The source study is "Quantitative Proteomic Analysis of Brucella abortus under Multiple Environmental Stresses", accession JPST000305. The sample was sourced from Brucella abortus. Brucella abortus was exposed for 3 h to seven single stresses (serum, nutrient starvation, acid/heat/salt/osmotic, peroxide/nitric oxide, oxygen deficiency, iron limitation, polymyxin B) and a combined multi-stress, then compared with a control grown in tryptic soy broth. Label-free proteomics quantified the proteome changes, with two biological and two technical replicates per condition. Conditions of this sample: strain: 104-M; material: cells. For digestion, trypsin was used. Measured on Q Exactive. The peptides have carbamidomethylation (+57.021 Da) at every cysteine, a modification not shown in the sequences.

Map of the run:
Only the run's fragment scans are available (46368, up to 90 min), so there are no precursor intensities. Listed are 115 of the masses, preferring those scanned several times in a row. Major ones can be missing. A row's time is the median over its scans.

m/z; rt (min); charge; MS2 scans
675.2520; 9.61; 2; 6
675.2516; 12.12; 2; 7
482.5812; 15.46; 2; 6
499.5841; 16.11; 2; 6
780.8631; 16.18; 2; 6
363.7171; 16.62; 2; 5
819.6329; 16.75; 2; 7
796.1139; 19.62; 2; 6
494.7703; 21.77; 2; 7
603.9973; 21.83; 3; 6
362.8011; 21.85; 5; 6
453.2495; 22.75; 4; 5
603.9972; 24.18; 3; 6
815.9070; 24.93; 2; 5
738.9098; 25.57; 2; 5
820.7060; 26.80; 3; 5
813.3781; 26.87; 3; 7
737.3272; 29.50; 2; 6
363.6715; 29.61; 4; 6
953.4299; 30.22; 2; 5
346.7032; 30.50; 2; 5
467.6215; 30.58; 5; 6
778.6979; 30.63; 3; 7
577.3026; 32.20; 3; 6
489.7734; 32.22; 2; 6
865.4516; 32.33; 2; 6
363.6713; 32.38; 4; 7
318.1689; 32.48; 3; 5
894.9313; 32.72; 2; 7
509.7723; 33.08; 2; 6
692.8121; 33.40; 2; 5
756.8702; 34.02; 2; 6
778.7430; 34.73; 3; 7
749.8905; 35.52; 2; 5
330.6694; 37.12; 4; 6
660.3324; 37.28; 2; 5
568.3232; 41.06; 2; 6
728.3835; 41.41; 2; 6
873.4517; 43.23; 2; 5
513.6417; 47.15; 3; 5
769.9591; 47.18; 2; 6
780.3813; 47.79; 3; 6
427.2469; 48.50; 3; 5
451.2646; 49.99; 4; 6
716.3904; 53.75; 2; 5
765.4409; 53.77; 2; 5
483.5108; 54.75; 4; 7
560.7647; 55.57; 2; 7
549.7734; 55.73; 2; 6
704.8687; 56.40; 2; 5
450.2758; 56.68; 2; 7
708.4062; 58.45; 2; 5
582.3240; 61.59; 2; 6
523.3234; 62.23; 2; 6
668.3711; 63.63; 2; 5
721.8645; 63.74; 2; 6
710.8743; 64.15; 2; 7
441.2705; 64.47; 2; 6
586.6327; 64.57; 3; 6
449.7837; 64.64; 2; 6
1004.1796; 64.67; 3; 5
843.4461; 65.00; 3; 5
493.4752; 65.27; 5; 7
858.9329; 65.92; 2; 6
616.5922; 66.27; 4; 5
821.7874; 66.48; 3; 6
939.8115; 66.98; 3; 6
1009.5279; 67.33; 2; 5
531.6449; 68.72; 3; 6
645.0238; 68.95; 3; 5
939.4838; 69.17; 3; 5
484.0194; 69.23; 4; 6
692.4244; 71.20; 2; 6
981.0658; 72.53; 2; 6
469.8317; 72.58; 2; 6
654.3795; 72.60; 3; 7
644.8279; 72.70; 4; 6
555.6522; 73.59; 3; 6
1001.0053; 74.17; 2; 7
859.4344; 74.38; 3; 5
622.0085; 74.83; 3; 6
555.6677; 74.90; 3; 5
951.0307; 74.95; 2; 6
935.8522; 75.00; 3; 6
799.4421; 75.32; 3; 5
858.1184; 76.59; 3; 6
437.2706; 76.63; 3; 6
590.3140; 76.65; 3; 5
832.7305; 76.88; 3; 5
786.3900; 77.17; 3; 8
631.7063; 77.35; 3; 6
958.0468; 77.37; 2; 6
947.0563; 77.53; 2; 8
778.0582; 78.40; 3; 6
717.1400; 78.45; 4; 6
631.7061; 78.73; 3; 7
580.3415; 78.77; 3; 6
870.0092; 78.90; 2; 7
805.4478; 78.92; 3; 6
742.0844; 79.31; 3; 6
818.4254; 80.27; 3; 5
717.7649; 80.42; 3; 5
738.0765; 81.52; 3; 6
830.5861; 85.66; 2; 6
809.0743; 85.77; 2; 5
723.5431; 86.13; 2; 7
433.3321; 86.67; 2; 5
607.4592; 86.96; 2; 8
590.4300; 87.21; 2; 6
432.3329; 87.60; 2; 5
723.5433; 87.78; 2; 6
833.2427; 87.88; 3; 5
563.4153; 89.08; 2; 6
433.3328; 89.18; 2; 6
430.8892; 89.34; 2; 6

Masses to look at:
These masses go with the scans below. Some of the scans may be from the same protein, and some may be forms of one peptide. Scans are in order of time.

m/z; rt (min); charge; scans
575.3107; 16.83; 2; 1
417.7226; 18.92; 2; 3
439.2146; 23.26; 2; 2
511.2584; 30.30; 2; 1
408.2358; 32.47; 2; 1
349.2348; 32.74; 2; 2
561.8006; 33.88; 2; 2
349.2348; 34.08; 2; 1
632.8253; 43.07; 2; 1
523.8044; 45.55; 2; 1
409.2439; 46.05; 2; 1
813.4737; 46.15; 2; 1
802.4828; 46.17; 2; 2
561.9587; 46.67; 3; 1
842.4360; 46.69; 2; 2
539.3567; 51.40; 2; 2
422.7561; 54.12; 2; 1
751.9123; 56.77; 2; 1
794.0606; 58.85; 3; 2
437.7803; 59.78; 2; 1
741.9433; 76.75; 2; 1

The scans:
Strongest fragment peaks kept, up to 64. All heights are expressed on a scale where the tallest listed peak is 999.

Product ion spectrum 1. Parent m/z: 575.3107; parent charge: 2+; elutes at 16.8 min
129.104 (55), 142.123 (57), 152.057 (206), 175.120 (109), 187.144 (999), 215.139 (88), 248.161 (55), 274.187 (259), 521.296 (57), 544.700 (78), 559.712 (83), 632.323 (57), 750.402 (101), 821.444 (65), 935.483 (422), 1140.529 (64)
Candidate: TINATQSTVSK 0.90
Peak assignments: 129.10 is y1-H2O, 187.14 is a2, 215.14 is b2, 521.30 is y5, 632.32 is y6-NH3, 750.40 is y7, 821.44 is y8, 935.48 is y9

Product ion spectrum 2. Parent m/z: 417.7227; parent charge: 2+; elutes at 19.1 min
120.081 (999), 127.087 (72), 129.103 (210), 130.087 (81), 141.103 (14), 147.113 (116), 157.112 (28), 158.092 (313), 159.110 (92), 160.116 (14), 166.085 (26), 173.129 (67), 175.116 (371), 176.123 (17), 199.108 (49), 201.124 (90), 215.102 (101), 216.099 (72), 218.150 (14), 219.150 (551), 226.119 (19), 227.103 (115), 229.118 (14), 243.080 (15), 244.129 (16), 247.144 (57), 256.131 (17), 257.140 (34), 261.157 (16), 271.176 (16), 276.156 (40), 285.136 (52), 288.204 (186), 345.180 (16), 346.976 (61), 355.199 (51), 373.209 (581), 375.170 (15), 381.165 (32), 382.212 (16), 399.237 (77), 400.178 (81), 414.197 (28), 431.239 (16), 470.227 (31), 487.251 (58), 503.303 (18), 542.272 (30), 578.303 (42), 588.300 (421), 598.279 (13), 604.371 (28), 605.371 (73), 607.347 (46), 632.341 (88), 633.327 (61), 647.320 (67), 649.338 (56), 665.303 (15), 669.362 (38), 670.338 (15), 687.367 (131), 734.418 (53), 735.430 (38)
Candidate: no confident match

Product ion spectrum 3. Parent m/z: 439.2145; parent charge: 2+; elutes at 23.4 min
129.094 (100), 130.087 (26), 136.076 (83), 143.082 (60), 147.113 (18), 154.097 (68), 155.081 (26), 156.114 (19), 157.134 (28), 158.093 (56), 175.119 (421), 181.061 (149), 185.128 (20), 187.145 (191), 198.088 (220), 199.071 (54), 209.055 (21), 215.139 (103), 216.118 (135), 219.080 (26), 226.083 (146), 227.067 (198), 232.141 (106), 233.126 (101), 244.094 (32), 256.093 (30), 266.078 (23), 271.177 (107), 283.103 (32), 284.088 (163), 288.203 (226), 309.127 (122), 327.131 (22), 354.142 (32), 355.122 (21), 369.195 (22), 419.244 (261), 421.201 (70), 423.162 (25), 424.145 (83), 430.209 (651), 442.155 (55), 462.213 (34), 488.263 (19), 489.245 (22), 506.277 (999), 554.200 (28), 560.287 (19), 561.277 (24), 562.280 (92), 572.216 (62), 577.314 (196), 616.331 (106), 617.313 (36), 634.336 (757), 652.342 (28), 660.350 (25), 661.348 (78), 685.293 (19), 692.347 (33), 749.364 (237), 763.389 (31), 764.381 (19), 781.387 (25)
Candidate: QDGASMLR 0.99
Peak assignments: 158.09 is y1-NH3, 175.12 is y1, 219.08 is internal-SM, 226.08 is b2-H2O, 227.07 is b2-NH3, 244.09 is b2, 271.18 is y2-NH3, 283.10 is b3-H2O, 284.09 is b3-NH3, 288.20 is y2, 354.14 is b4-H2O, 355.12 is b4-NH3, 419.24 is y3, 430.21 is parent-H2O 2+, 442.16 is b5-NH3, 488.26 is y4-H2O, 506.28 is y4, 560.29 is y5-NH3, 572.22 is b6-H2O, 577.31 is y5, 616.33 is y6-H2O, 617.31 is y6-NH3, 634.34 is y6, 685.29 is b7-H2O, 749.36 is y7

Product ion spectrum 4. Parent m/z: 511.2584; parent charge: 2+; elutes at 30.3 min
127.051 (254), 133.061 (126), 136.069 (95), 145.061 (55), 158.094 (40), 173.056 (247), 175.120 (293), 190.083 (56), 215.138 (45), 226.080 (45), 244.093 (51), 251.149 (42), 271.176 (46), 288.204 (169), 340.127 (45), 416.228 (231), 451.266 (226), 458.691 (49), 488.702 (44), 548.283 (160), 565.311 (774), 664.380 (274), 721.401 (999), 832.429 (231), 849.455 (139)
Candidate: GDQGVNYLR 0.99
Peak assignments: 145.06 is a2, 158.09 is y1-NH3, 173.06 is b2, 175.12 is y1, 244.09 is internal-DQ, 271.18 is y2-NH3, 288.20 is y2, 340.13 is b4-H2O, 451.27 is y3, 548.28 is y4-NH3, 565.31 is y4, 664.38 is y5, 721.40 is y6, 832.43 is y7-NH3, 849.46 is y7

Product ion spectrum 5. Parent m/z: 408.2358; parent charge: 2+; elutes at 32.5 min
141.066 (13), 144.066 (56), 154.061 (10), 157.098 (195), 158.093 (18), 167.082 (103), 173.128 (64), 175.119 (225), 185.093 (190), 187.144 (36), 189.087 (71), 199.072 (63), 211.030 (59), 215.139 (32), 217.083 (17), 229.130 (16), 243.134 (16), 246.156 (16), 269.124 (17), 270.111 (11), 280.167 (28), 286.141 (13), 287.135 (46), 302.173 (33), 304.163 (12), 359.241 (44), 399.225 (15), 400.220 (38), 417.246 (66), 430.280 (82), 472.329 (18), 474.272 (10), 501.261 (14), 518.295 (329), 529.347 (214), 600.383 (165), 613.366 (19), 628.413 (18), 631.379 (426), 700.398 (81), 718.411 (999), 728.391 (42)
Candidate: PSLTLER 0.99
Peak assignments: 157.10 is a2, 158.09 is y1-NH3, 167.08 is b2-H2O, 175.12 is y1, 185.09 is b2, 187.14 is internal-LT-CO, 215.14 is internal-LT, 243.13 is internal-LE, 280.17 is b3-H2O, 287.14 is y2-NH3, 302.17 is internal-SLT, 304.16 is y2, 399.23 is b4, 400.22 is y3-NH3, 417.25 is y3, 518.30 is y4, 613.37 is y5-H2O, 631.38 is y5, 700.40 is y6-H2O, 718.41 is y6
Likely also present: ADVVALAR (2+, m/z 407.74): 246.16 is y2, 286.14 is b3, 359.24 is y3, 430.28 is y4, 529.35 is y5, 628.41 is y6

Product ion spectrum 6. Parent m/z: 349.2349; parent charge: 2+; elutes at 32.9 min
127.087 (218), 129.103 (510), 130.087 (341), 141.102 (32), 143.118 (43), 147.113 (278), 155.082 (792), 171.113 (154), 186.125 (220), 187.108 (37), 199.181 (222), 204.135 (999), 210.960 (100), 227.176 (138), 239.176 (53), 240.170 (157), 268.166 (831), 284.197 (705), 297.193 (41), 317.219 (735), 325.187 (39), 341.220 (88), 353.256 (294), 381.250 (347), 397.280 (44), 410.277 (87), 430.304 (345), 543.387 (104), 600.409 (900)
Candidate: PGIIIGK 0.90
Peak assignments: 127.09 is a2, 129.10 is y1-H2O, 130.09 is y1-NH3, 143.12 is internal-GI-CO, 147.11 is y1, 155.08 is b2, 171.11 is internal-GI, 186.13 is y2-H2O, 187.11 is y2-NH3, 199.18 is internal-II-CO, 204.14 is y2, 227.18 is internal-II, 240.17 is a3, 268.17 is b3, 284.20 is internal-GII, 317.22 is y3, 353.26 is a4, 381.25 is b4, 397.28 is internal-GIII, 430.30 is y4, 543.39 is y5, 600.41 is y6

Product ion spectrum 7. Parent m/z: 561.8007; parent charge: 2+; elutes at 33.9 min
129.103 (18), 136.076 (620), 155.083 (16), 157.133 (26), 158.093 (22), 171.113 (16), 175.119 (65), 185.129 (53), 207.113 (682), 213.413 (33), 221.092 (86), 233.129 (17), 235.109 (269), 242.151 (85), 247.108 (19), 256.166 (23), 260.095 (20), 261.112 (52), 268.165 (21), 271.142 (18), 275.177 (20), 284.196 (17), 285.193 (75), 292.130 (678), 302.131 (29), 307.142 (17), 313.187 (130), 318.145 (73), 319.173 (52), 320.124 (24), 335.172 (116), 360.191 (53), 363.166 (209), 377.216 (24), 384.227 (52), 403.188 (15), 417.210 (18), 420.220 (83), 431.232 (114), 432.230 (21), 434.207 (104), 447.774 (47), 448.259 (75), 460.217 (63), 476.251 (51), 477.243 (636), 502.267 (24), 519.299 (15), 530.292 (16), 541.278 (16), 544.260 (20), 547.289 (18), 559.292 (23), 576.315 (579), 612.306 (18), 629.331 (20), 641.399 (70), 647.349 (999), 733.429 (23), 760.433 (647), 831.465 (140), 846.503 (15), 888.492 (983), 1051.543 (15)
Candidate: AYGALAVGTGSR 0.99
Peak assignments: 136.08 is Y immonium, 157.13 is internal-AL-CO, 158.09 is y1-NH3, 171.11 is internal-AV, 175.12 is y1, 185.13 is internal-AL, 207.11 is a2, 221.09 is internal-YG, 235.11 is b2, 242.15 is internal-GAL, 256.17 is internal-ALA, 284.20 is internal-LAV, 292.13 is b3, 313.19 is internal-GALA, 319.17 is y3, 335.17 is a4, 363.17 is b4, 420.22 is y4, 448.26 is a5, 460.22 is y5-NH3, 476.25 is b5, 477.24 is y5, 547.29 is b6, 576.32 is y6, 629.33 is y7-H2O, 647.35 is y7, 760.43 is y8, 831.47 is y9, 888.49 is y10

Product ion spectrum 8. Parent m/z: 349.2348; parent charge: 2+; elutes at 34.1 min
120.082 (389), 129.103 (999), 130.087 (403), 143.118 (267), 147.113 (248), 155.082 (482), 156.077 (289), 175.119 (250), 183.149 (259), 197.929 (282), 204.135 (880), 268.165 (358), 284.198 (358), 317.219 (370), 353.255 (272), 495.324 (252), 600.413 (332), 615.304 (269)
Same precursor as scan 6. Recurring here: scan 6's b2, b3, y1, y2, y3 and y6.
Candidate: PGIIIGK 0.90
Peak assignments: 129.10 is y1-H2O, 130.09 is y1-NH3, 147.11 is y1, 155.08 is b2, 204.14 is y2, 268.17 is b3, 284.20 is internal-GII, 317.22 is y3, 600.41 is y6

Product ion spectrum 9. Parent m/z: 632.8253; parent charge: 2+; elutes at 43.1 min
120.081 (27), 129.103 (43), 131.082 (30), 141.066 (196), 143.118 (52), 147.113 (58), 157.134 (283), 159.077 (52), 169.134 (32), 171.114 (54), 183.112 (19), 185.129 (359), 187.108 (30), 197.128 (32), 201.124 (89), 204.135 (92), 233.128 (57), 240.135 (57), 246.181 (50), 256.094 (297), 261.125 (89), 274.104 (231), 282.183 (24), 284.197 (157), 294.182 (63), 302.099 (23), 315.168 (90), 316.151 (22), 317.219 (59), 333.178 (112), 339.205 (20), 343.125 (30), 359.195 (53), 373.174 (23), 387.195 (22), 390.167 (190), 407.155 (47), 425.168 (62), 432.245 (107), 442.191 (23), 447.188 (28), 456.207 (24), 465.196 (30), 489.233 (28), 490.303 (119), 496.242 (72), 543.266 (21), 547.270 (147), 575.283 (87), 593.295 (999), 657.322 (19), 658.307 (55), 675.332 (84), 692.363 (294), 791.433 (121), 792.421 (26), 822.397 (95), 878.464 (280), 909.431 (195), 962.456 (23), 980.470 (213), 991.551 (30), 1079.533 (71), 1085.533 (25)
Candidate: GTDLSVVPYEGK 0.99
Peak assignments: 129.10 is y1-H2O, 131.08 is a2, 141.07 is b2-H2O, 147.11 is y1, 159.08 is b2, 169.13 is internal-VP-CO, 183.11 is internal-LS-H2O, 187.11 is y2-NH3, 197.13 is internal-VP, 201.12 is internal-LS, 204.14 is y2, 233.13 is internal-PY-CO, 256.09 is b3-H2O, 261.13 is internal-PY, 274.10 is b3, 315.17 is y3-H2O, 316.15 is y3-NH3, 333.18 is y3, 390.17 is internal-PYE, 447.19 is internal-PYEG, 456.21 is b5-H2O, 489.23 is internal-VPYE, 496.24 is y4, 575.28 is y5-H2O, 593.30 is y5, 675.33 is y6-NH3, 692.36 is y6, 791.43 is y7, 878.46 is y8, 991.55 is y9

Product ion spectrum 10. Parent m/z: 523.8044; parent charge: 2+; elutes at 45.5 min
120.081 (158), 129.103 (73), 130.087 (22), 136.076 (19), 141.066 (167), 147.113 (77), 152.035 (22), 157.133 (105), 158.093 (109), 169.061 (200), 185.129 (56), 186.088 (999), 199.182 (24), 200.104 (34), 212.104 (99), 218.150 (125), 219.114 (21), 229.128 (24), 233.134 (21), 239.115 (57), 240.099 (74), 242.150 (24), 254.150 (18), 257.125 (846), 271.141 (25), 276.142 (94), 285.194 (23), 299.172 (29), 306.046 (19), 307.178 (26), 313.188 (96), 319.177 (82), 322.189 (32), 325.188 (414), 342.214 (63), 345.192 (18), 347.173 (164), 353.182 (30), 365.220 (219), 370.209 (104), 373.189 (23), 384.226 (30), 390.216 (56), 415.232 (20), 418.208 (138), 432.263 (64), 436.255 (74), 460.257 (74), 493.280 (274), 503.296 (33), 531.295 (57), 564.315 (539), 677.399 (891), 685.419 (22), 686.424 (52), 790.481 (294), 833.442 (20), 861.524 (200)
Candidate: ANAIIAGAFAK 0.99
Peak assignments: 120.08 is F immonium, 129.10 is y1-H2O, 130.09 is y1-NH3, 147.11 is y1, 157.13 is internal-AI-CO, 158.09 is a2, 169.06 is b2-NH3, 185.13 is internal-AI, 186.09 is b2, 200.10 is internal-AGA, 218.15 is y2, 219.11 is internal-AF, 229.13 is a3, 239.12 is b3-H2O, 240.10 is b3-NH3, 242.15 is internal-IAG, 257.13 is b3, 299.17 is internal-NAI, 313.19 is internal-IAGA, 342.21 is a4, 347.17 is internal-AGAF, 353.18 is b4-NH3, 365.22 is y3, 370.21 is b4, 436.26 is y4, 493.28 is y5, 564.32 is y6, 677.40 is y7, 790.48 is y8, 861.52 is y9

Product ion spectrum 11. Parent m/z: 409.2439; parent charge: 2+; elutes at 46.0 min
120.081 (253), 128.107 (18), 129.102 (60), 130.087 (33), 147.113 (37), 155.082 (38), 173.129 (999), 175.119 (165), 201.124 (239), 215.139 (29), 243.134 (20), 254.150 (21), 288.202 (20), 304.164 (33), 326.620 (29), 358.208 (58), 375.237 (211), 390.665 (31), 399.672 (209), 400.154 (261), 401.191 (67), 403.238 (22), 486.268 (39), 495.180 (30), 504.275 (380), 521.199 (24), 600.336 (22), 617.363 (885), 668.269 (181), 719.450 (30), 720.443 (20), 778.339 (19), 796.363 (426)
Candidate: SLLESLR 0.99
Peak assignments: 173.13 is a2, 175.12 is y1, 201.12 is b2, 215.14 is internal-LE-CO, 243.13 is internal-LE, 288.20 is y2, 358.21 is y3-NH3, 375.24 is y3, 486.27 is y4-H2O, 504.28 is y4, 600.34 is y5-NH3, 617.36 is y5

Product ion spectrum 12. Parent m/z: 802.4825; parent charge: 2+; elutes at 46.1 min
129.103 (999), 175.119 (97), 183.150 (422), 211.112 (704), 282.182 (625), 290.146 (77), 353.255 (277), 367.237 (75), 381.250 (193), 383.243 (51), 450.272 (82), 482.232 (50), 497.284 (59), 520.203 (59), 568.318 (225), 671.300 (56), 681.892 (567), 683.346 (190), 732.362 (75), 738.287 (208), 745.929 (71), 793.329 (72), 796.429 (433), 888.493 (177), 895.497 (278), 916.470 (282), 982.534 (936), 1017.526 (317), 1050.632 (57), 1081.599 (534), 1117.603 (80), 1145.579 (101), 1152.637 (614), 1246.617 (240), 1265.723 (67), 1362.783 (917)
Candidate: LKPLAVSVLDAGGHVK 0.99
Peak assignments: 129.10 is y1-H2O, 282.18 is internal-PLA, 381.25 is internal-PLAV, 383.24 is y3, 497.28 is y5, 568.32 is y6, 681.89 is y14 2+, 683.35 is y7, 745.93 is y15 2+, 796.43 is y8, 895.50 is y9, 982.53 is y10, 1081.60 is y11, 1152.64 is y12, 1265.72 is y13, 1362.78 is y14
Likely also present: EASATQTIALVDDDR (2+, m/z 802.89): 175.12 is y1, 290.15 is y2, 520.20 is y4, 916.47 is y8, 1017.53 is y9, 1145.58 is y10

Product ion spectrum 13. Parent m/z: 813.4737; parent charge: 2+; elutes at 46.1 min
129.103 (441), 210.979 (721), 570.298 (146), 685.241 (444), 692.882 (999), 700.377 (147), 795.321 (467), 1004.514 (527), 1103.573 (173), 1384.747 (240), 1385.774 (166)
Candidate: LKPLAVSVLDAGGHVK + a sodium ion in place of a proton (+21.982 Da) (site open) 0.40 or other 0.60
Peak assignments: 129.10 is y1-H2O, 692.88 is y14 2+, 1004.51 is y10, 1103.57 is y11, 1384.75 is y14

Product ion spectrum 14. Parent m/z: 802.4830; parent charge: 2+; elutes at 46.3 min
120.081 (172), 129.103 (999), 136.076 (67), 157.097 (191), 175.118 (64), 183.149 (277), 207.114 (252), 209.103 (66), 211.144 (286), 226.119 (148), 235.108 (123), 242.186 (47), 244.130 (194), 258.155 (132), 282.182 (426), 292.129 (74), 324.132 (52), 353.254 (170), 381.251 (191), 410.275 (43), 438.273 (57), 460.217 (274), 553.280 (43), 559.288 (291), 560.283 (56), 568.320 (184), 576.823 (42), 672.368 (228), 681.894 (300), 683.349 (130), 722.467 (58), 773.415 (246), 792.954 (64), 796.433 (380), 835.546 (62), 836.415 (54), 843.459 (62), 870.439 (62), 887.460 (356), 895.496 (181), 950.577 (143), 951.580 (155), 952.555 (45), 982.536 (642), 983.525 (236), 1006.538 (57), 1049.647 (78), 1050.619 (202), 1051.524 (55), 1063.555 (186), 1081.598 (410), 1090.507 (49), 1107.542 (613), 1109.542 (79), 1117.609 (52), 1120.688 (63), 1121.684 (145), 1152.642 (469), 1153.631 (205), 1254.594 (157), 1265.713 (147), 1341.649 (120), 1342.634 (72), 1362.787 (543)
Same precursor as scan 12 and at about the same time. Shared peaks include scan 12's y8, y9, y10, y11, y12, y13, y14 and y14 2+.
Candidate: LKPLAVSVLDAGGHVK 0.99
Peak assignments: 129.10 is y1-H2O, 242.19 is b2, 282.18 is internal-PLA, 381.25 is internal-PLAV, 410.28 is internal-KPLA, 568.32 is y6, 576.82 is y12 2+, 681.89 is y14 2+, 683.35 is y7, 796.43 is y8, 895.50 is y9, 982.54 is y10, 1081.60 is y11, 1152.64 is y12, 1265.71 is y13, 1362.79 is y14
Likely also present: TKDHAVDIALLHLR (2+, m/z 801.46): 175.12 is y1, 722.47 is y6, 950.58 is y8, 1049.65 is y9, 1120.69 is y10

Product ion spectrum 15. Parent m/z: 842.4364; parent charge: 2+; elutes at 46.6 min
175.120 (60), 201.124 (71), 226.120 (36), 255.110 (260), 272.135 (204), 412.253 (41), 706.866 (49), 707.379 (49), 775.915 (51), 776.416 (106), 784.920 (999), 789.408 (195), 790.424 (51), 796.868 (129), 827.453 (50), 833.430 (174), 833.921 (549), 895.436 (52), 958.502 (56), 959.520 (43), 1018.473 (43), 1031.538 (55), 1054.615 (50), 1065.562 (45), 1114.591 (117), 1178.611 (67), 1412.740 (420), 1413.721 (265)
Candidate: DRPHFLEGLSGVSGGR 0.90
Peak assignments: 175.12 is y1, 201.12 is internal-LS, 255.11 is b2-NH3, 272.14 is b2, 706.87 is y14 2+, 775.92 is y15-H2O 2+, 776.42 is y15-NH3 2+, 784.92 is y15 2+, 789.41 is y9, 833.43 is parent-H2O 2+, 833.92 is parent-NH3 2+, 895.44 is b7, 1031.54 is y11, 1065.56 is b9, 1178.61 is y12, 1412.74 is y14

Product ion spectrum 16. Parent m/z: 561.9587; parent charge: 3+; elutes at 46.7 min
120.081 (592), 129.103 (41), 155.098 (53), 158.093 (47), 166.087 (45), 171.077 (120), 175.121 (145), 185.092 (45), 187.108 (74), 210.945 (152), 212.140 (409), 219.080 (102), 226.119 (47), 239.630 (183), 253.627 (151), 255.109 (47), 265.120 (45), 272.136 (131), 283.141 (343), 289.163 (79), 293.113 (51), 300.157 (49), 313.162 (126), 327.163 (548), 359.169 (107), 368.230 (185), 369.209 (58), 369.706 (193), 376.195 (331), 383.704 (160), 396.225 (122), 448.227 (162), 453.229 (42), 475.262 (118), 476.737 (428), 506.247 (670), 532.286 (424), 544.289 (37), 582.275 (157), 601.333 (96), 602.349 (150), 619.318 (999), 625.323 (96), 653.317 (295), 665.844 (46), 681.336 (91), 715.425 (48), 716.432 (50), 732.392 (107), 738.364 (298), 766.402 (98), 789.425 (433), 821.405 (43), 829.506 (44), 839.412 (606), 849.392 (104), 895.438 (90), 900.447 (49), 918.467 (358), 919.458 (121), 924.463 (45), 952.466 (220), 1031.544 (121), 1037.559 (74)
Same neutral mass as scan 15, in a different charge state and at about the same time. The peaks in common include scan 15's b2, b7, y1, y9 and y11.
Candidate: DRPHFLEGLSGVSGGR 0.99
Peak assignments: 120.08 is F immonium, 158.09 is y1-NH3, 175.12 is y1, 187.11 is internal-VS, 253.63 is b4 2+, 255.11 is b2-NH3, 272.14 is b2, 289.16 is y3, 300.16 is internal-LEG, 327.16 is b5 2+, 359.17 is y4-NH3, 376.20 is y4, 383.70 is b6 2+, 448.23 is b7 2+, 475.26 is y5, 476.74 is b8 2+, 506.25 is b4, 532.29 is y6, 619.32 is y7, 625.32 is a5, 653.32 is b5, 681.34 is internal-PHFLEG, 766.40 is b6, 789.43 is y9, 895.44 is b7, 918.47 is y10, 952.47 is b8, 1031.54 is y11

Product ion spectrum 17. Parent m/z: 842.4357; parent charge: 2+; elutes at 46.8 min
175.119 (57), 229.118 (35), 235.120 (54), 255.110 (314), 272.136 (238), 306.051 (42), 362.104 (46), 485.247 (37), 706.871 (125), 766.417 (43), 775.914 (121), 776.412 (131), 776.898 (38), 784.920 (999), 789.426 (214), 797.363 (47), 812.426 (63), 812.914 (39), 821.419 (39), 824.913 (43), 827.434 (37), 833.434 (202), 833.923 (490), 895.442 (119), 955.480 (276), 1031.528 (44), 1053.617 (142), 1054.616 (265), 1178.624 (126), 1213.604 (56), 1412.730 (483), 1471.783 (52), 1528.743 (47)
Same precursor as scan 15 and at about the same time. Shared peaks include scan 15's b2, b7, y1, y9, y12, y14, y14 2+ and y15 2+.
Candidate: DRPHFLEGLSGVSGGR 0.90
Peak assignments: 175.12 is y1, 235.12 is internal-PH, 255.11 is b2-NH3, 272.14 is b2, 706.87 is y14 2+, 775.91 is y15-H2O 2+, 776.41 is y15-NH3 2+, 784.92 is y15 2+, 789.43 is y9, 833.43 is parent-H2O 2+, 833.92 is parent-NH3 2+, 895.44 is b7, 1178.62 is y12, 1412.73 is y14

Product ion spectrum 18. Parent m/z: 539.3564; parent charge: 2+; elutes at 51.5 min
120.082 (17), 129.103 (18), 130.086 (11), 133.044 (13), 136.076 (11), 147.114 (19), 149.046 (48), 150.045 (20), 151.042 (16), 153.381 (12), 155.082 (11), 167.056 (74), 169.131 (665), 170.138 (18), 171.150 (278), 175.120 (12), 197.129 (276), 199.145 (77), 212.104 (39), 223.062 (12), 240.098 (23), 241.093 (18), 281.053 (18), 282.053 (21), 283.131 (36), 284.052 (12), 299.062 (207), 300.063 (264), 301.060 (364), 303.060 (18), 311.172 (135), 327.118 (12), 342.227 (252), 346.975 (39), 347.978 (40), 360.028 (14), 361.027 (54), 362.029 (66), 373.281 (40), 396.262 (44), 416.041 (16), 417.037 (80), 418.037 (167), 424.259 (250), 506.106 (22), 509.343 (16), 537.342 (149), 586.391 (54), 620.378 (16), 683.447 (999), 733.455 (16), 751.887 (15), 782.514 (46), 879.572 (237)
Candidate: VVPVPGGVLIK 0.99
Peak assignments: 129.10 is y1-H2O, 130.09 is y1-NH3, 147.11 is y1, 171.15 is a2, 199.15 is b2, 212.10 is internal-PGG, 311.17 is internal-VPGG, 342.23 is y7 2+, 373.28 is y3, 424.26 is internal-PGGVL, 537.34 is internal-PGGVLI, 586.39 is y6, 683.45 is y7, 782.51 is y8, 879.57 is y9

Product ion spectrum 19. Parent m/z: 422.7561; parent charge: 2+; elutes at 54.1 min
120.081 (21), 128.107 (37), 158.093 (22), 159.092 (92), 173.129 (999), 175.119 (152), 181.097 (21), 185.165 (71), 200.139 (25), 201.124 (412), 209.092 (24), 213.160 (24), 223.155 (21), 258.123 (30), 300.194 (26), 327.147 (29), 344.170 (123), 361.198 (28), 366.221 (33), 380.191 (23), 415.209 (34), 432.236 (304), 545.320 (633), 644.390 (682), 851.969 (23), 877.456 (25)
Candidate: SLVLAWR 0.99
Peak assignments: 158.09 is y1-NH3, 159.09 is W immonium, 173.13 is a2, 175.12 is y1, 185.17 is internal-LV-CO, 201.12 is b2, 213.16 is internal-LV, 258.12 is internal-AW, 300.19 is b3, 344.17 is y2-NH3, 361.20 is y2, 415.21 is y3-NH3, 432.24 is y3, 545.32 is y4, 644.39 is y5

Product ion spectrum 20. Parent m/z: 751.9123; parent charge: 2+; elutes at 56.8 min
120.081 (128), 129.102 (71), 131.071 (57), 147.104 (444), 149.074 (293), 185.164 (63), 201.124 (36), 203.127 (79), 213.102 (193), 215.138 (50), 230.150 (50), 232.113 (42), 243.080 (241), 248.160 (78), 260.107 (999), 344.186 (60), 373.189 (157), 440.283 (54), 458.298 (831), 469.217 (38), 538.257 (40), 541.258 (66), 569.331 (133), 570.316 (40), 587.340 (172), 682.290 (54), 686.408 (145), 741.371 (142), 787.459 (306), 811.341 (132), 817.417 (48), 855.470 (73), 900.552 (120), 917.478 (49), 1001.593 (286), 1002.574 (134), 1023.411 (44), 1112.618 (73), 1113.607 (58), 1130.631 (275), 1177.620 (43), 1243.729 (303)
Candidate: MQIETLTVEPLTK 0.99
Peak assignments: 129.10 is y1-H2O, 201.12 is internal-TV, 215.14 is internal-TL, 230.15 is y2-H2O, 232.11 is a2, 243.08 is b2-NH3, 248.16 is y2, 260.11 is b2, 373.19 is b3, 440.28 is y4-H2O, 458.30 is y4, 569.33 is y5-H2O, 570.32 is y5-NH3, 587.34 is y5, 686.41 is y6, 787.46 is y7, 817.42 is b7, 900.55 is y8, 1001.59 is y9, 1112.62 is y10-H2O, 1113.61 is y10-NH3, 1130.63 is y10, 1243.73 is y11

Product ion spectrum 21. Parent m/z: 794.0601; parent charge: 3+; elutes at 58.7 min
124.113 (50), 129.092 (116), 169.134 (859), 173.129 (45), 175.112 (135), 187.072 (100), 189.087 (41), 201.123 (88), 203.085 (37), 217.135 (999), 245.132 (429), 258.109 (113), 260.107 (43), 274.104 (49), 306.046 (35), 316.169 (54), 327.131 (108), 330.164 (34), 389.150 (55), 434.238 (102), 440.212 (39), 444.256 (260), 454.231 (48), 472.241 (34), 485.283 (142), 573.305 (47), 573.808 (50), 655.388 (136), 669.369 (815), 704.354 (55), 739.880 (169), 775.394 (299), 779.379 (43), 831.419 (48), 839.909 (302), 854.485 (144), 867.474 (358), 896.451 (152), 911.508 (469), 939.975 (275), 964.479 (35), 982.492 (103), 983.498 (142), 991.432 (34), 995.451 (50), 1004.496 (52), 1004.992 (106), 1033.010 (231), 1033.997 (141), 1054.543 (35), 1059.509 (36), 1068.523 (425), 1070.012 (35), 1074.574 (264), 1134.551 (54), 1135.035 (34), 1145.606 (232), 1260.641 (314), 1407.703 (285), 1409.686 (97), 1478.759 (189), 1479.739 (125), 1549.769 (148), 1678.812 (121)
Candidate: unknown

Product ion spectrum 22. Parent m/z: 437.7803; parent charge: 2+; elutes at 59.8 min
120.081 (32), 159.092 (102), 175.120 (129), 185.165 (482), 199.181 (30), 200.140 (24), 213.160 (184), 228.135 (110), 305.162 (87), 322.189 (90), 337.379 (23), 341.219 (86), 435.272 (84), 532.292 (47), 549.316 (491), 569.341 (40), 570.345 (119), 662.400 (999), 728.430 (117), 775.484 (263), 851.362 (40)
Candidate: VLINIFR 0.99
Peak assignments: 120.08 is F immonium, 175.12 is y1, 185.17 is a2, 200.14 is internal-IN-CO, 213.16 is b2, 228.14 is internal-IN, 305.16 is y2-NH3, 322.19 is y2, 341.22 is internal-LIN, 435.27 is y3, 532.29 is y4-NH3, 549.32 is y4, 662.40 is y5, 775.48 is y6

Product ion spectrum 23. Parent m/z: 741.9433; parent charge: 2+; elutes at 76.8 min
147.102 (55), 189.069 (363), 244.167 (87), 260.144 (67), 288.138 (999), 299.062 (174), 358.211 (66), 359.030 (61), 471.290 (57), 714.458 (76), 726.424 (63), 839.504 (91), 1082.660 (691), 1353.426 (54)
Candidate: MGVIPSIAPFLLPK 0.90
Peak assignments: 189.07 is b2, 244.17 is y2, 260.14 is a3, 288.14 is b3, 358.21 is internal-PFL, 714.46 is y6, 1082.66 is y10

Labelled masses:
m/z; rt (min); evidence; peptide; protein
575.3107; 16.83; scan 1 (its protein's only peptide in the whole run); TINATQSTVSK; Transcriptional regulator, LysR family (Q57F34) (rests on one peptide)
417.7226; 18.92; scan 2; unassigned; -
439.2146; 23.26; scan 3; QDGASMLR; GlcG protein (Q57BA9)
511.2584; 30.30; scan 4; GDQGVNYLR; allA
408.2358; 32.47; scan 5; PSLTLER; GlcG protein (Q57BA9)
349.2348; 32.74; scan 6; PGIIIGK; -
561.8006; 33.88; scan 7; AYGALAVGTGSR; GlcG protein (Q57BA9)
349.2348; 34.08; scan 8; PGIIIGK; -
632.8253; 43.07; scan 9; GTDLSVVPYEGK; Transcriptional regulator OxyR, hypothetical (Q578J4)
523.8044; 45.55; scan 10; ANAIIAGAFAK; GlcG protein (Q57BA9)
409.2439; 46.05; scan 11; SLLESLR; Transcriptional regulator OxyR, hypothetical (Q578J4)
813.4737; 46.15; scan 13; LKPLAVSVLDAGGHVK + a sodium ion in place of a proton (+21.982 Da) (site open) (only a guess); GlcG protein (Q57BA9), if the peptide is right
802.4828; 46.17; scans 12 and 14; LKPLAVSVLDAGGHVK; GlcG protein (Q57BA9)
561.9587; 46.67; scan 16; DRPHFLEGLSGVSGGR; GlcG protein (Q57BA9)
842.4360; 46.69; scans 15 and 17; DRPHFLEGLSGVSGGR; GlcG protein (Q57BA9)
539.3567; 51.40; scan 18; VVPVPGGVLIK; GlcG protein (Q57BA9)
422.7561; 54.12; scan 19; SLVLAWR; Transcriptional regulator OxyR, hypothetical (Q578J4)
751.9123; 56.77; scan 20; MQIETLTVEPLTK; allA
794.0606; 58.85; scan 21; unassigned; -
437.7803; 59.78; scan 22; VLINIFR; allA
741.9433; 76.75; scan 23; MGVIPSIAPFLLPK; Transcriptional regulator OxyR, hypothetical (Q578J4)

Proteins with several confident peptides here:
- Scans 3, 5, 7, 10, 12, 14, 15, 16, 17 and 18: 7 peptides of GlcG protein (BruAb1_1757, Q57BA9). These scans cover residues 2-19, 25-40, 45-52, 60-71 and 79-105 of its 143 residues. Scan 13 may belong here too.
- Scans 4, 20 and 22: 3 peptides of Ureidoglycolate lyase (allA, Q57EL6). These scans cover residues 1-13, 56-62 and 115-123 of its 169 residues.
- Scans 9, 11, 19 and 23: 4 peptides of Transcriptional regulator OxyR, hypothetical (BruAb2_0521, Q578J4). These scans cover residues 98-111, 134-140, 255-266 and 271-277 of its 301 residues.